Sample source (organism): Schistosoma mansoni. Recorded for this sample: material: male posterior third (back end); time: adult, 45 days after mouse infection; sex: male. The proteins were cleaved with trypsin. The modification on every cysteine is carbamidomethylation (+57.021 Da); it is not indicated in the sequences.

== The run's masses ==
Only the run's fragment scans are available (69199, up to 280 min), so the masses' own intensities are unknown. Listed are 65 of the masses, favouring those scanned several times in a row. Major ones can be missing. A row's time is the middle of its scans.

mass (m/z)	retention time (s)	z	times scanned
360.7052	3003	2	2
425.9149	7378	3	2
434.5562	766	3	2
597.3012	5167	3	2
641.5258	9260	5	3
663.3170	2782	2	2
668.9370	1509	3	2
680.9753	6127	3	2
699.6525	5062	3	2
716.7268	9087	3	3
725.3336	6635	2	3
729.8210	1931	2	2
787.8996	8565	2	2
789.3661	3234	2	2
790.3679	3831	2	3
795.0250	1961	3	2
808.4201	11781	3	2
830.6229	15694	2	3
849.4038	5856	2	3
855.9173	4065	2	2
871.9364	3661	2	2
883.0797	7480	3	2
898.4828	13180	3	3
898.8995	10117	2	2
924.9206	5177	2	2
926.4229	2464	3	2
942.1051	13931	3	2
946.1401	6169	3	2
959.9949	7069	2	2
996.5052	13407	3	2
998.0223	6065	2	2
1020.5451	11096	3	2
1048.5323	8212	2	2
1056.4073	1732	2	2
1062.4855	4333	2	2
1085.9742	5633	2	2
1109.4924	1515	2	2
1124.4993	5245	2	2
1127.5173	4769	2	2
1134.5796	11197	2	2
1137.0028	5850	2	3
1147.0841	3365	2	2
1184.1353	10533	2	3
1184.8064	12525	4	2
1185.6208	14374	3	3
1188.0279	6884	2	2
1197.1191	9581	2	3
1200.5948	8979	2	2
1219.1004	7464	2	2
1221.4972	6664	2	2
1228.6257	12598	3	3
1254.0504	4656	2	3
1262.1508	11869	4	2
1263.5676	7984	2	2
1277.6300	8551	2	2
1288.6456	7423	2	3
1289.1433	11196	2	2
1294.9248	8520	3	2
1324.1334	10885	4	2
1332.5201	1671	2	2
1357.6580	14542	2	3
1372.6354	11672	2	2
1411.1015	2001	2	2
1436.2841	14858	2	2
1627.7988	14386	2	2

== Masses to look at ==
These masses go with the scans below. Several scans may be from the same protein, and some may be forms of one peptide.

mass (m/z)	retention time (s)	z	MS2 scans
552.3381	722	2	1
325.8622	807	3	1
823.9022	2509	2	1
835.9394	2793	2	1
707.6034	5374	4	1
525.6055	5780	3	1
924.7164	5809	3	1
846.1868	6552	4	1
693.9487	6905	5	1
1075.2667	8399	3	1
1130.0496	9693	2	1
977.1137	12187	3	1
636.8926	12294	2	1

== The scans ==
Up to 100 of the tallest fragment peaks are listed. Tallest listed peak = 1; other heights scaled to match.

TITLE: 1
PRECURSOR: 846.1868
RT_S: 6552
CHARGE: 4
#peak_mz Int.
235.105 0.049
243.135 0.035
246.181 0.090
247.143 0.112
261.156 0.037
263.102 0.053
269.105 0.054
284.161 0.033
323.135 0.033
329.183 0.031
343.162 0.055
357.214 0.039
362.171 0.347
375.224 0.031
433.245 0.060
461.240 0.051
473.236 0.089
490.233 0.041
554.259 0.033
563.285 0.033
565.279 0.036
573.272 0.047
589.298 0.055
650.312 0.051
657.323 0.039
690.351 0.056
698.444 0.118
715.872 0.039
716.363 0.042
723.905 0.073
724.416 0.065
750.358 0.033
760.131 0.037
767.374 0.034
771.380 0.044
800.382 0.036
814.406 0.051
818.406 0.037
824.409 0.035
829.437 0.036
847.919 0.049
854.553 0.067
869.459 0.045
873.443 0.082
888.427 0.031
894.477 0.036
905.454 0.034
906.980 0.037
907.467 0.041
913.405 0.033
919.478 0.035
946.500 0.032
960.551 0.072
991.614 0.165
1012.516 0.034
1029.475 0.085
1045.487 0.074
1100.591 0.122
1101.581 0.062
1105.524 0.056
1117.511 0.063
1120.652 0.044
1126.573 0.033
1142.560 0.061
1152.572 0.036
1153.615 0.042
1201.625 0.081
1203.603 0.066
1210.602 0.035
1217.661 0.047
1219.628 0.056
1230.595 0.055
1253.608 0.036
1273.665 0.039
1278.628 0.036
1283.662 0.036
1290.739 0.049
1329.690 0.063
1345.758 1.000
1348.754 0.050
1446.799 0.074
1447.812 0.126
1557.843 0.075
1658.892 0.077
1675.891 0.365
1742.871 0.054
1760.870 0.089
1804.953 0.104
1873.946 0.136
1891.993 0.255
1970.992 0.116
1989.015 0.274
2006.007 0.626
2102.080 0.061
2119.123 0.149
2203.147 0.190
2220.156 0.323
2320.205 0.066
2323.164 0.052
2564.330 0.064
Putative peptide: VFDVQTQSGTVTINSETQTPQEHRPIIEVK (prob. 99%)
Assigned peaks:
m/z 235.105: int. FD-CO
m/z 243.135: int. IE
m/z 246.181: y2
m/z 247.143: b2
m/z 263.102: int. FD
m/z 329.183: int. VQT
m/z 343.162: int. DVQ
m/z 357.214: y3-H2O
m/z 362.171: b3
m/z 375.224: y3
m/z 433.245: a4
m/z 461.240: b4
m/z 490.233: int. FDVQ
m/z 589.298: b5
m/z 690.351: b6
m/z 698.444: y6
m/z 723.905: y12 2+
m/z 800.382: b7-H2O
m/z 818.406: b7
m/z 854.553: y7
m/z 894.477: y15-NH3 2+
m/z 946.500: y16 2+
m/z 991.614: y8
m/z 1045.487: b10-H2O
m/z 1101.581: y19-H2O 2+
m/z 1120.652: y9
m/z 1201.625: y21-H2O 2+
m/z 1273.665: y23-H2O 2+
m/z 1345.758: y11
m/z 1446.799: y12
m/z 1447.812: y12 13C
m/z 1557.843: y13-NH3
m/z 1658.892: y14-NH3
m/z 1675.891: y14
m/z 1804.953: y15
m/z 1873.946: y16-H2O
m/z 1891.993: y16
m/z 1989.015: y17-NH3
m/z 2006.007: y17
m/z 2102.080: y18-NH3
m/z 2119.123: y18
m/z 2203.147: y19-NH3
m/z 2220.156: y19
m/z 2564.330: y23

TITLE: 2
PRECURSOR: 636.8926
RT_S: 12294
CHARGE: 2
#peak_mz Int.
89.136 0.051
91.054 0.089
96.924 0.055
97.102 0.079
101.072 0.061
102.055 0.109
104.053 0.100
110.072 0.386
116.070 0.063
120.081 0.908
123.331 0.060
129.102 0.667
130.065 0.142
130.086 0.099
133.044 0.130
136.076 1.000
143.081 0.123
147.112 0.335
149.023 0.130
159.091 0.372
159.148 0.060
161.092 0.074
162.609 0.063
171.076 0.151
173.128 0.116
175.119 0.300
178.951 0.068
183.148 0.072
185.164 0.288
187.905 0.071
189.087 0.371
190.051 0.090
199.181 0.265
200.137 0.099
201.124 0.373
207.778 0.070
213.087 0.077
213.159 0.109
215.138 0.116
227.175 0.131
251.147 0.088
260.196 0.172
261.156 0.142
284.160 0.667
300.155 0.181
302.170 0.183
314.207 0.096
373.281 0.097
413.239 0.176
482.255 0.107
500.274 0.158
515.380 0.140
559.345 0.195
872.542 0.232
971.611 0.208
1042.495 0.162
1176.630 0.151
Putative peptide: STIVSLLADLLK (prob. 99%)
Assigned peaks:
m/z 129.102: y1-H2O
m/z 130.086: y1-NH3
m/z 147.112: y1
m/z 161.092: a2
m/z 171.076: b2-H2O
m/z 189.087: b2
m/z 260.196: y2
m/z 284.160: b3-H2O
m/z 300.155: int. LAD
m/z 302.170: b3
m/z 314.207: int. TIV
m/z 373.281: y3
m/z 413.239: int. LLAD
m/z 559.345: y5
m/z 872.542: y8
m/z 971.611: y9

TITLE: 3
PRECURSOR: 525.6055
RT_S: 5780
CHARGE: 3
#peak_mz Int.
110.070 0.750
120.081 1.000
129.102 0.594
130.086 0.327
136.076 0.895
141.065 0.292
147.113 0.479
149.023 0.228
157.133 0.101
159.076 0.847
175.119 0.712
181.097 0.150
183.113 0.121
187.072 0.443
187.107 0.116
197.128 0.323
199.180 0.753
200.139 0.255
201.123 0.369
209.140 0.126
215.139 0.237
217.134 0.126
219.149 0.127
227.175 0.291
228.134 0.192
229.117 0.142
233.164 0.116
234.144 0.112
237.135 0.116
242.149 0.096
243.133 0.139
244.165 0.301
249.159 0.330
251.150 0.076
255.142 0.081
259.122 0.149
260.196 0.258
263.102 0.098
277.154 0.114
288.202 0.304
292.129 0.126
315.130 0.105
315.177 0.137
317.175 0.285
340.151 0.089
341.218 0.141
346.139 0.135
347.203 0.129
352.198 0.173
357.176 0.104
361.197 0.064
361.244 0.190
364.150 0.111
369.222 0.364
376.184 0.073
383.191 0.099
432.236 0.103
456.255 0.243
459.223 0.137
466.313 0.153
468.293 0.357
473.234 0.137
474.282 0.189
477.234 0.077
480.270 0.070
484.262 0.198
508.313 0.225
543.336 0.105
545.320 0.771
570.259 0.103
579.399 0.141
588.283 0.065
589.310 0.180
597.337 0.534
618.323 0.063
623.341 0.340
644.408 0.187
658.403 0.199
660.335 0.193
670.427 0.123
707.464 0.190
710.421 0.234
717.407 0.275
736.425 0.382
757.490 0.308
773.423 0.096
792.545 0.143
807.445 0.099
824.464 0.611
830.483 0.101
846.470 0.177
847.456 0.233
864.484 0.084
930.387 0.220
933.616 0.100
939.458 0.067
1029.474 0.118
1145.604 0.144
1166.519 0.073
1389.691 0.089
Putative peptide: no confident match

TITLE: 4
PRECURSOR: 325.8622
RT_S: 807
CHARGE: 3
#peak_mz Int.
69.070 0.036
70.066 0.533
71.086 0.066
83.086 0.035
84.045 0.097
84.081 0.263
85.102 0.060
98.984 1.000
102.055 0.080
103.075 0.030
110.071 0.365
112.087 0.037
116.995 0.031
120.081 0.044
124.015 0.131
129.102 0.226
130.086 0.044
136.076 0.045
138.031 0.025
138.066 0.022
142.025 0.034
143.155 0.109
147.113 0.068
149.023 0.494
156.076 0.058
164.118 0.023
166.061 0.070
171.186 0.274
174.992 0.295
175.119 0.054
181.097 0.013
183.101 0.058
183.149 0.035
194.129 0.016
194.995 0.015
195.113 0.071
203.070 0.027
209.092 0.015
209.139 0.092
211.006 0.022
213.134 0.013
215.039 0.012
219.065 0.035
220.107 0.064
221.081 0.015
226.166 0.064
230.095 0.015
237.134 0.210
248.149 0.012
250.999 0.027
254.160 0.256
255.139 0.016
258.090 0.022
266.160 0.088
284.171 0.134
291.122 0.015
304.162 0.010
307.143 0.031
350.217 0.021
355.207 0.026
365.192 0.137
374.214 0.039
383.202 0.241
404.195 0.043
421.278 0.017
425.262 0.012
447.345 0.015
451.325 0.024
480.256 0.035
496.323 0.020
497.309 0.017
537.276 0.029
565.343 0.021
Putative peptide: RPEPIVHK (prob. 95%)
Assigned peaks:
m/z 70.066: imm. P
m/z 84.045: imm. E-H2O
m/z 84.081: imm. K-NH3
m/z 102.055: imm. E
m/z 110.071: imm. H
m/z 112.087: imm. R-NH3
m/z 129.102: y1-H2O
m/z 130.086: y1-NH3
m/z 147.113: y1
m/z 183.101: b3-H2O 2+
m/z 226.166: a2
m/z 237.134: b2-NH3
m/z 254.160: b2
m/z 266.160: y2-H2O
m/z 284.171: y2
m/z 350.217: int. IVH
m/z 355.207: a3
m/z 365.192: b3-H2O
m/z 383.202: b3
m/z 480.256: b4
m/z 496.323: y4

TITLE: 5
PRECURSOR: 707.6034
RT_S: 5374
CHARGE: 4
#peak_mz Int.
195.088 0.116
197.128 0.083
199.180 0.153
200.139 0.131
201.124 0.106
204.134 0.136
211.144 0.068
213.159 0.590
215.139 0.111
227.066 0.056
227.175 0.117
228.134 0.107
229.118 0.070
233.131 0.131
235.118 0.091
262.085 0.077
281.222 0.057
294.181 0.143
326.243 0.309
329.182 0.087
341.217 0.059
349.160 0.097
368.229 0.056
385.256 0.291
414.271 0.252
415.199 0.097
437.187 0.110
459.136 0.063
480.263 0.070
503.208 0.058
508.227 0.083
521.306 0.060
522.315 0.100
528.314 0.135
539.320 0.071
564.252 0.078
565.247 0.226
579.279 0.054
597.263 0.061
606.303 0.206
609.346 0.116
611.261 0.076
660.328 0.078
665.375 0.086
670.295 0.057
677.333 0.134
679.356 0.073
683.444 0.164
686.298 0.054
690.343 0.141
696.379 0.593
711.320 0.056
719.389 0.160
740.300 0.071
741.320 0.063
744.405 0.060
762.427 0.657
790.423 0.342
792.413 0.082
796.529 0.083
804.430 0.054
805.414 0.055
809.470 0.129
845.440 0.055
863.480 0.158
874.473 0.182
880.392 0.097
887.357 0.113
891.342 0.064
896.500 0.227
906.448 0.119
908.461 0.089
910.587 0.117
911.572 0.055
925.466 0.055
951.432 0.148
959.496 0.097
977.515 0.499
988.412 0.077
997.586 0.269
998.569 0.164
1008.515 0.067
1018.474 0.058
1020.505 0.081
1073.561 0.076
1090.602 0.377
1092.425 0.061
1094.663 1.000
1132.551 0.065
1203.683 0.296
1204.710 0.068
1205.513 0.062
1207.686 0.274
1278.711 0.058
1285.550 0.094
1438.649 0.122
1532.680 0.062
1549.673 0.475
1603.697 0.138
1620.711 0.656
Putative peptide: HGNQAGISDAFEGHQAPITSISSHPLR (prob. 99%)
Assigned peaks:
m/z 195.088: b2
m/z 329.182: int. AGIS
m/z 368.229: y3-NH3
m/z 385.256: y3
m/z 437.187: b4
m/z 508.227: b5
m/z 522.315: y4
m/z 565.247: b6
m/z 609.346: y5
m/z 660.328: b7-H2O
m/z 679.356: y6-NH3
m/z 696.379: y6
m/z 711.320: b14 2+
m/z 792.413: y15-NH3 2+
m/z 809.470: y7
m/z 880.392: b9
m/z 896.500: y8
m/z 951.432: b10
m/z 1207.686: y11
m/z 1278.711: y12
m/z 1532.680: b15-NH3
m/z 1549.673: b15
m/z 1603.697: b16-NH3
m/z 1620.711: b16

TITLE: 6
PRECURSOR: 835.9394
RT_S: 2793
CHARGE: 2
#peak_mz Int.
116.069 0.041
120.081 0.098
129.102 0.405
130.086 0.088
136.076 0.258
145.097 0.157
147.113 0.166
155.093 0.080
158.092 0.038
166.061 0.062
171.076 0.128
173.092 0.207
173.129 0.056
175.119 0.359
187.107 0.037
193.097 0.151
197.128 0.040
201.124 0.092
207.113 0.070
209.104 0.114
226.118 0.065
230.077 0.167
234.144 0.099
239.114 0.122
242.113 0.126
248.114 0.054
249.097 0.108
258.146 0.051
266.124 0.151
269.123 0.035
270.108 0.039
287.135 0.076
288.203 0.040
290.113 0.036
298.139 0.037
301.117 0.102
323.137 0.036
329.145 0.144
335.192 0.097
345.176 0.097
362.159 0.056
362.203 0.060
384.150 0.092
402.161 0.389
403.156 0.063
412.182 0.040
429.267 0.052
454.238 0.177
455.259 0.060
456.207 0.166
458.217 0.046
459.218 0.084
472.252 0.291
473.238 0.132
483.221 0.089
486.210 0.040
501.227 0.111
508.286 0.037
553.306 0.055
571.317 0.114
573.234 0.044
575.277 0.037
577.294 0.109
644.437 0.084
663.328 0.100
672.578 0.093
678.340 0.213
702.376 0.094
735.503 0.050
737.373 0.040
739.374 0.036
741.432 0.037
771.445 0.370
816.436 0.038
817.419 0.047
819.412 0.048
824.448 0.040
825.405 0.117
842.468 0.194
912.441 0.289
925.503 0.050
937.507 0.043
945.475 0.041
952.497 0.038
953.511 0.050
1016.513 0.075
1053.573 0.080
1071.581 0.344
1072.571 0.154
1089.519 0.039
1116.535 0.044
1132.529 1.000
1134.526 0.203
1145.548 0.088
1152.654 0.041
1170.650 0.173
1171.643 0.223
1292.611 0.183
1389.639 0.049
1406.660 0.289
Putative peptide: TANDVVTQTGIVHTSK (prob. 99%)
Assigned peaks:
m/z 129.102: y1-H2O
m/z 130.086: y1-NH3
m/z 145.097: a2
m/z 147.113: y1
m/z 173.092: b2
m/z 234.144: y2
m/z 269.123: b3-H2O
m/z 270.108: b3-NH3
m/z 287.135: b3
m/z 301.117: int. AND
m/z 329.145: int. NDV
m/z 335.192: y3
m/z 384.150: b4-H2O
m/z 402.161: b4
m/z 454.238: y4-H2O
m/z 472.252: y4
m/z 473.238: a5
m/z 483.221: b5-H2O
m/z 501.227: b5
m/z 553.306: y5-H2O
m/z 571.317: y5
m/z 741.432: y7
m/z 842.468: y8
m/z 912.441: b9-H2O
m/z 953.511: y9-NH3
m/z 1053.573: y10-H2O
m/z 1071.581: y10
m/z 1170.650: y11
m/z 1171.643: y11 13C

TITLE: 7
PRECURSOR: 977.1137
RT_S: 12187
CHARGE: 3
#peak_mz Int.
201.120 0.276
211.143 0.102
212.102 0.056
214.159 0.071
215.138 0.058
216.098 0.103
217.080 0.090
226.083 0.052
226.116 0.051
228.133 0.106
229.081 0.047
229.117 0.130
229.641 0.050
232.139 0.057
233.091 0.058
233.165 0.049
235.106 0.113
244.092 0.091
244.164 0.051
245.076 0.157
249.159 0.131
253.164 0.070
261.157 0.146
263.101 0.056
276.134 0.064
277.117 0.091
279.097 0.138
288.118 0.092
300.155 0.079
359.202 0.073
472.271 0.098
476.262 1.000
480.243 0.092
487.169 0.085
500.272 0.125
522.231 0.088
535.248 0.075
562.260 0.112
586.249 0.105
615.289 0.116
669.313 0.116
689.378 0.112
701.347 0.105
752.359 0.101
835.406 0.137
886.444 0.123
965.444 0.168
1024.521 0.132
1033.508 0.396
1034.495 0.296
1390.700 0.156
Putative peptide: no confident match

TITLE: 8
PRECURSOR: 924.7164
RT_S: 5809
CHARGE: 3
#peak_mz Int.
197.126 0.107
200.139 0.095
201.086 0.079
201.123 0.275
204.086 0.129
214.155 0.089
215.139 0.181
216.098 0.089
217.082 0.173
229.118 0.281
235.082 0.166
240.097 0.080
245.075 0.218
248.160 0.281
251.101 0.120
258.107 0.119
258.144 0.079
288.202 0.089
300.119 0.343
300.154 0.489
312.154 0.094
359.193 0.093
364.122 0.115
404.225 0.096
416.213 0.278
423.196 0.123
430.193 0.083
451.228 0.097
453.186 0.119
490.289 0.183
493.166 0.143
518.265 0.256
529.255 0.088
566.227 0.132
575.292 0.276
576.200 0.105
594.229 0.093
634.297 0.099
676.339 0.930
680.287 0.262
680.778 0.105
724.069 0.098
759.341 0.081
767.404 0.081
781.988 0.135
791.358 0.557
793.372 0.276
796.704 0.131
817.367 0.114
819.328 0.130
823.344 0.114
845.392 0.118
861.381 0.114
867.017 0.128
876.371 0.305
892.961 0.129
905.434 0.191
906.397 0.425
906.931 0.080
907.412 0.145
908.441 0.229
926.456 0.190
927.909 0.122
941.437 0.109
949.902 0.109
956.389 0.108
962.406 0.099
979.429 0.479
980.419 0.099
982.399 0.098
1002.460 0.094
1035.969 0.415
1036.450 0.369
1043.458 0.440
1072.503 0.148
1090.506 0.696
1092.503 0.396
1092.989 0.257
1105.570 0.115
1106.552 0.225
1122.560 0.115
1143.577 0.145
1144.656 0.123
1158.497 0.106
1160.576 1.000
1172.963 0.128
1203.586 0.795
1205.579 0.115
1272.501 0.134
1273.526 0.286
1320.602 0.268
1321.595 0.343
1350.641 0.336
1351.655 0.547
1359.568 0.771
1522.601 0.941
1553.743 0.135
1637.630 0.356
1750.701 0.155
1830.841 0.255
Putative peptide: ALDEPSDM(+15.99)FIDYSGGDHDDTGNTQR (prob. 99%)
Assigned peaks:
m/z 300.119: int. PSD
m/z 300.154: b3
m/z 404.225: y3
m/z 518.265: y4
m/z 575.292: y5
m/z 676.339: y6
m/z 680.287: y13 2+
m/z 791.358: y7
m/z 819.328: y15 2+
m/z 906.397: y8
m/z 982.399: b18-H2O 2+
m/z 1043.458: y9
m/z 1158.497: y10
m/z 1272.501: y12
m/z 1359.568: y13
m/z 1522.601: y14
m/z 1637.630: y15
m/z 1750.701: y16

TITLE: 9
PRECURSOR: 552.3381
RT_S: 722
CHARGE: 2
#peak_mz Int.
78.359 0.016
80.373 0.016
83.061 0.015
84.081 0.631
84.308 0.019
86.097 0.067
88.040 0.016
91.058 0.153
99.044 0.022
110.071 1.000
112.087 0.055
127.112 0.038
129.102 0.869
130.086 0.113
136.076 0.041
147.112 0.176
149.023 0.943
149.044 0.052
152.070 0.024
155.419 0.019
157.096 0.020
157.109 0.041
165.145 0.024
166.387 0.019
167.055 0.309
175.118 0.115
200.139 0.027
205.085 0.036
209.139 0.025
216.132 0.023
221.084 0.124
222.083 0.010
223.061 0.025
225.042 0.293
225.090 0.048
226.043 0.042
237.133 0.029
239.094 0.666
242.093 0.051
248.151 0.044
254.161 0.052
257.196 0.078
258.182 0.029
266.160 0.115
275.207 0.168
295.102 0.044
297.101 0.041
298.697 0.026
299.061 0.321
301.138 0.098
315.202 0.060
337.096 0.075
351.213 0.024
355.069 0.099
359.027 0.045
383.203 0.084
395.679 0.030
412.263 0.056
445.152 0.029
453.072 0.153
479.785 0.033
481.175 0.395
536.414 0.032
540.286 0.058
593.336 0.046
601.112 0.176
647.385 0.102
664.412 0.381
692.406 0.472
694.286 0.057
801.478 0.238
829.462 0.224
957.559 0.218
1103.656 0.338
Relative to scan 4, this peptide measures about 128.10 Da heavier. Shared peaks include that scan's b2, b3 and y1. Shifted by that mass: scan 4's y2 to 412.263 (y3 here).
Putative peptide: RPEPIVHKK (prob. 99%)
Assigned peaks:
m/z 84.081: imm. K-NH3
m/z 86.097: imm. L/I
m/z 110.071: imm. H
m/z 112.087: imm. R-NH3
m/z 129.102: y1-H2O
m/z 130.086: y1-NH3
m/z 147.112: y1
m/z 237.133: b2-NH3
m/z 254.161: b2
m/z 257.196: y2-H2O
m/z 258.182: y2-NH3
m/z 275.207: y2
m/z 383.203: b3
m/z 412.263: y3
m/z 593.336: b5
m/z 664.412: a6
m/z 692.406: b6
m/z 829.462: b7
m/z 957.559: b8
m/z 1103.656: precursor

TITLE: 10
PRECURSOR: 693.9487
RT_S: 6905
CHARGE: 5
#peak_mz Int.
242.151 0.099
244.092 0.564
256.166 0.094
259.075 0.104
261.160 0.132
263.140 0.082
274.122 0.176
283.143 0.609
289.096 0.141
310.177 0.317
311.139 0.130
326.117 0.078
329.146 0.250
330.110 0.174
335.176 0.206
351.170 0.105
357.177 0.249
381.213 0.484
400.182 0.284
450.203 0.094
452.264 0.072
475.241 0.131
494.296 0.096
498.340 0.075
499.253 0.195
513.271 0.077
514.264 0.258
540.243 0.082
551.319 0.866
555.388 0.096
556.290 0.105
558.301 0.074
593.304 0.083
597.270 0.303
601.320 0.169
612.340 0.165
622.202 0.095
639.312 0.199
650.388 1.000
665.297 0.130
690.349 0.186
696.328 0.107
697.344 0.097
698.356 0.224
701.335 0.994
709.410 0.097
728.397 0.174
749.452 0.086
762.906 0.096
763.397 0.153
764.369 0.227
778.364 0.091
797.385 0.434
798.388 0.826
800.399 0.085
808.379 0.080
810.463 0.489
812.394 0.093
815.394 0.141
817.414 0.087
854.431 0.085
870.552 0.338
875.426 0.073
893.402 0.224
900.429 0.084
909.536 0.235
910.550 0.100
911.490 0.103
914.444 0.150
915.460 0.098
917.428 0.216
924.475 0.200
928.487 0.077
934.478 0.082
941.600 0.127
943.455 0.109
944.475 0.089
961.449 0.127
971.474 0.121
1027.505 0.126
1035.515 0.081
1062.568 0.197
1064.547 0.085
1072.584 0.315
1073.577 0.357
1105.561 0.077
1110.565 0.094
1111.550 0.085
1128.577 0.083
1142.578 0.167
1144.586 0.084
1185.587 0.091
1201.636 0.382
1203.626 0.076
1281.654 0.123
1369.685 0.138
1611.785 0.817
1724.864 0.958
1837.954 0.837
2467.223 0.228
Putative peptide: AVNDVICQVGQVNHEVSTQSVEYVTTRPAHK (prob. 90%)
Assigned peaks:
m/z 400.182: b4
m/z 452.264: y4
m/z 499.253: b5
m/z 601.320: y10 2+
m/z 612.340: b6
m/z 690.349: y18 3+
m/z 709.410: y6
m/z 800.399: y14-NH3 2+
m/z 810.463: y7
m/z 900.429: b8
m/z 909.536: y8
m/z 1072.584: y9
m/z 1201.636: y10
m/z 2467.223: y22

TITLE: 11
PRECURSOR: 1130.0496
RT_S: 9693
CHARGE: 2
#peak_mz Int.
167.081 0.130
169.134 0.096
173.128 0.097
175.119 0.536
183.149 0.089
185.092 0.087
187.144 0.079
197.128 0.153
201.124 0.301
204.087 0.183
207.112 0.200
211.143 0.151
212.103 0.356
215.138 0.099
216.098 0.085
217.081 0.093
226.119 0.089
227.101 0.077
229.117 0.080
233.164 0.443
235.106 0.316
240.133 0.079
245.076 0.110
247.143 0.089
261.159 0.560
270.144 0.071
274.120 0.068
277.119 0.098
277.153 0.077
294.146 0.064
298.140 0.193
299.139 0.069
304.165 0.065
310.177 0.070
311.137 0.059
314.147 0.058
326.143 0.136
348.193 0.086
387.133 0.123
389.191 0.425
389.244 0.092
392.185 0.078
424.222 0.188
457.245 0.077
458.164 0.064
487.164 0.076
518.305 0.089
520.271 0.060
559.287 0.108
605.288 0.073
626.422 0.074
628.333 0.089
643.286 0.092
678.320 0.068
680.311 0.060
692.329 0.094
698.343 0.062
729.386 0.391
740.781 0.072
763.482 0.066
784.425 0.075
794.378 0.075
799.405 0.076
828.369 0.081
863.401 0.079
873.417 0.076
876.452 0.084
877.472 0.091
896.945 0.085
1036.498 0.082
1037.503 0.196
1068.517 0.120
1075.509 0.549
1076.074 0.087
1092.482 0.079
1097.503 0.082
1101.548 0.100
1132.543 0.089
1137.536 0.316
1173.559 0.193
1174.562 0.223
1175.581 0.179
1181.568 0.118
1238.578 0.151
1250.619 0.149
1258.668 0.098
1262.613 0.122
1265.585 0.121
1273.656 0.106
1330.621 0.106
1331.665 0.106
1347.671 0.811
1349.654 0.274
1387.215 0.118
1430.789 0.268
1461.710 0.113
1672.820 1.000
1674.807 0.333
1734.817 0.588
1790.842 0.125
Putative peptide: FIYYPNNPLTCFPNETIR (prob. 99%)
Assigned peaks:
m/z 175.119: y1
m/z 233.164: a2
m/z 261.159: b2
m/z 326.143: int. PNN
m/z 389.244: y3
m/z 424.222: b3
m/z 729.386: y6
m/z 876.452: y7
m/z 1036.498: y8
m/z 1137.536: y9
m/z 1250.619: y10
m/z 1347.671: y11
m/z 1461.710: y12
m/z 1672.820: y14

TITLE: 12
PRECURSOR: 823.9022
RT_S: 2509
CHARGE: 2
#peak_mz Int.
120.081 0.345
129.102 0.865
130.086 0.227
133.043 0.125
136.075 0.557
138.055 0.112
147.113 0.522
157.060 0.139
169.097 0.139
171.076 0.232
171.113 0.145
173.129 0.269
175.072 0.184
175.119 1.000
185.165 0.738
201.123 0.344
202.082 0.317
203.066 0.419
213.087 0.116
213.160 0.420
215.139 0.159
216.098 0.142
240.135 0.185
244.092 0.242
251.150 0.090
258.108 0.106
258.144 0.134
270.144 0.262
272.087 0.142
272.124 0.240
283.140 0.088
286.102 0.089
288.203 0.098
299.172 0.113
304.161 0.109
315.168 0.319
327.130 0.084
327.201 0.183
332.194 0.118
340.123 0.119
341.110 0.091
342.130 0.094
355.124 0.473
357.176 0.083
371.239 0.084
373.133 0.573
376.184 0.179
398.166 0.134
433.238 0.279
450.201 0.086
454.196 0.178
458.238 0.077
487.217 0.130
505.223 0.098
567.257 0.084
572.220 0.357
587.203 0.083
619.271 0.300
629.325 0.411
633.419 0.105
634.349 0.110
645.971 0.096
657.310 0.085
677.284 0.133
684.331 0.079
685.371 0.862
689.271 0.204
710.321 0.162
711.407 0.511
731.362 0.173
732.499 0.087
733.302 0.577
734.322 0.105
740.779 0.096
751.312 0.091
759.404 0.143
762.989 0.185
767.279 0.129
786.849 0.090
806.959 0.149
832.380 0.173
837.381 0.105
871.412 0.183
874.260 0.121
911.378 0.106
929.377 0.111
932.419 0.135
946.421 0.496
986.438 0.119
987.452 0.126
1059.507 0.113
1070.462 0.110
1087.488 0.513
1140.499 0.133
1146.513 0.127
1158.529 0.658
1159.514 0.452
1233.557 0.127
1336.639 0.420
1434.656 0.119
Putative peptide: LVNSSSINVNNENDK (prob. 99%)
Assigned peaks:
m/z 129.102: y1-H2O
m/z 130.086: y1-NH3
m/z 147.113: y1
m/z 185.165: a2
m/z 213.160: b2
m/z 327.201: b3
m/z 376.184: y3
m/z 487.217: y4-H2O
m/z 505.223: y4
m/z 619.271: y5
m/z 733.302: y6
m/z 832.380: y7
m/z 946.421: y8
m/z 1059.507: y9
m/z 1233.557: y11
m/z 1434.656: y13
Probably co-isolated: SDSTVATDTSSYTNAK (2+, m/z 824.37): b2 203.066, y3 332.194, y4 433.238, y8 871.412, y9 986.438, y10 1087.488, y11 1158.529

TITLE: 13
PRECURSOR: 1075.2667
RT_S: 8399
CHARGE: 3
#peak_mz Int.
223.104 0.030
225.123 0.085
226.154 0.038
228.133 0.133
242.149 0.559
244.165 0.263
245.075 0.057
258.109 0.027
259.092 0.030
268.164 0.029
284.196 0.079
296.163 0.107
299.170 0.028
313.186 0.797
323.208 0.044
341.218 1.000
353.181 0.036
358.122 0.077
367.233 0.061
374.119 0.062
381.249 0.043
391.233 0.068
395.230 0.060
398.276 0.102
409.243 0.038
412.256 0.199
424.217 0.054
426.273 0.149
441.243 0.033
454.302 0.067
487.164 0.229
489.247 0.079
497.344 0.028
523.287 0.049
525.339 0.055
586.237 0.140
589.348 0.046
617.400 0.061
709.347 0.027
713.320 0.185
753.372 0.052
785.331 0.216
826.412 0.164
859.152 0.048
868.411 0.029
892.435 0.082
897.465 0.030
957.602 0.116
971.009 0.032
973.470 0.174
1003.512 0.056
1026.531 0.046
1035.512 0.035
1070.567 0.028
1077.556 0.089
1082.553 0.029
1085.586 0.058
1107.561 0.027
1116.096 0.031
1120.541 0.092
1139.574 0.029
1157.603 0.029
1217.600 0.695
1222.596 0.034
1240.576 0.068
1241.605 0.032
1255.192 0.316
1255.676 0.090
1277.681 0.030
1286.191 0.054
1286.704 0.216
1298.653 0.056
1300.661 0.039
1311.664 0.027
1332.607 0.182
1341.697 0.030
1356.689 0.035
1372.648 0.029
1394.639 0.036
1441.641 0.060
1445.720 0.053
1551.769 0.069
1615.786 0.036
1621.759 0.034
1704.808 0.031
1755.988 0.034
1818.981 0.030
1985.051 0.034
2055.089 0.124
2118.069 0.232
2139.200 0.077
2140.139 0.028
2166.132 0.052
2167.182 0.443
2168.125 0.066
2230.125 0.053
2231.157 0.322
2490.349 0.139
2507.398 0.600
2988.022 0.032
Putative peptide: LQAIVQPPTINTETQTM(+15.99)VERPPPVILPPK (prob. 90%)
Assigned peaks:
m/z 225.123: b2-NH3
m/z 226.154: y2-H2O
m/z 242.149: b2
m/z 244.165: y2
m/z 284.196: y5 2+
m/z 296.163: b3-NH3
m/z 313.186: b3
m/z 323.208: y3-H2O
m/z 341.218: y3
m/z 391.233: int. PPPV
m/z 398.276: a4
m/z 409.243: b4-NH3
m/z 412.256: int. QAIV
m/z 424.217: int. QPPT
m/z 426.273: b4
m/z 454.302: y4
m/z 497.344: a5
m/z 523.287: int. PPTIN
m/z 525.339: b5
m/z 617.400: int. PPPVIL
m/z 957.602: y9
m/z 1277.681: y23-NH3 2+
m/z 1286.191: y23 2+
m/z 1341.697: y24-NH3 2+

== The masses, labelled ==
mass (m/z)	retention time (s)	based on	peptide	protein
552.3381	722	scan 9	RPEPIVHKK	SH3_10 domain-containing protein (A0A5K4F489)
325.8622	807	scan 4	RPEPIVHK	SH3_10 domain-containing protein (A0A5K4F489)
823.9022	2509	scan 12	LVNSSSINVNNENDK	FERM domain-containing protein (A0A3Q0KKE6)
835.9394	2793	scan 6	TANDVVTQTGIVHTSK	SH3_10 domain-containing protein (A0A5K4F489)
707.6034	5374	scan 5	HGNQAGISDAFEGHQAPITSISSHPLR	Putative cytoplasmic dynein intermediate chain 2, (Dhic-2) (G4VPU8)
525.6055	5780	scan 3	unknown	-
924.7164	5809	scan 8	ALDEPSDM(+15.99)FIDYSGGDHDDTGNTQR	Putative cytoplasmic dynein intermediate chain 2, (Dhic-2) (G4VPU8)
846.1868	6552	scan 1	VFDVQTQSGTVTINSETQTPQEHRPIIEVK	SH3_10 domain-containing protein (A0A5K4F489)
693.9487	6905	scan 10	AVNDVICQVGQVNHEVSTQSVEYVTTRPAHK	SH3_10 domain-containing protein (A0A5K4F489)
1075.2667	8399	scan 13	LQAIVQPPTINTETQTM(+15.99)VERPPPVILPPK	SH3_10 domain-containing protein (A0A5K4F489)
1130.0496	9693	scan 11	FIYYPNNPLTCFPNETIR	FERM domain-containing protein (A0A3Q0KKE6)
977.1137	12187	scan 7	unknown	-
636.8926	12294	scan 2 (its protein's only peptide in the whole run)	STIVSLLADLLK	Protein KTI12 homolog (G4VB51) (rests on one peptide)

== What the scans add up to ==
- Scans 1, 4, 6, 9, 10 and 13: 6 peptides of SH3_10 domain-containing protein (A0A5K4F489). These scans cover residues 884-899, 1006-1036, 1752-1780, 1965-1994 and 2003-2011 of its 2426 residues.
- Scans 5 and 8: 2 peptides of Putative cytoplasmic dynein intermediate chain 2, (Dhic-2) (G4VPU8). These scans cover residues 247-271 and 472-498 of its 659 residues.
- Scans 11 and 12: 2 peptides of FERM domain-containing protein (A0A3Q0KKE6). These scans cover residues 125-142 and 497-511 of its 511 residues.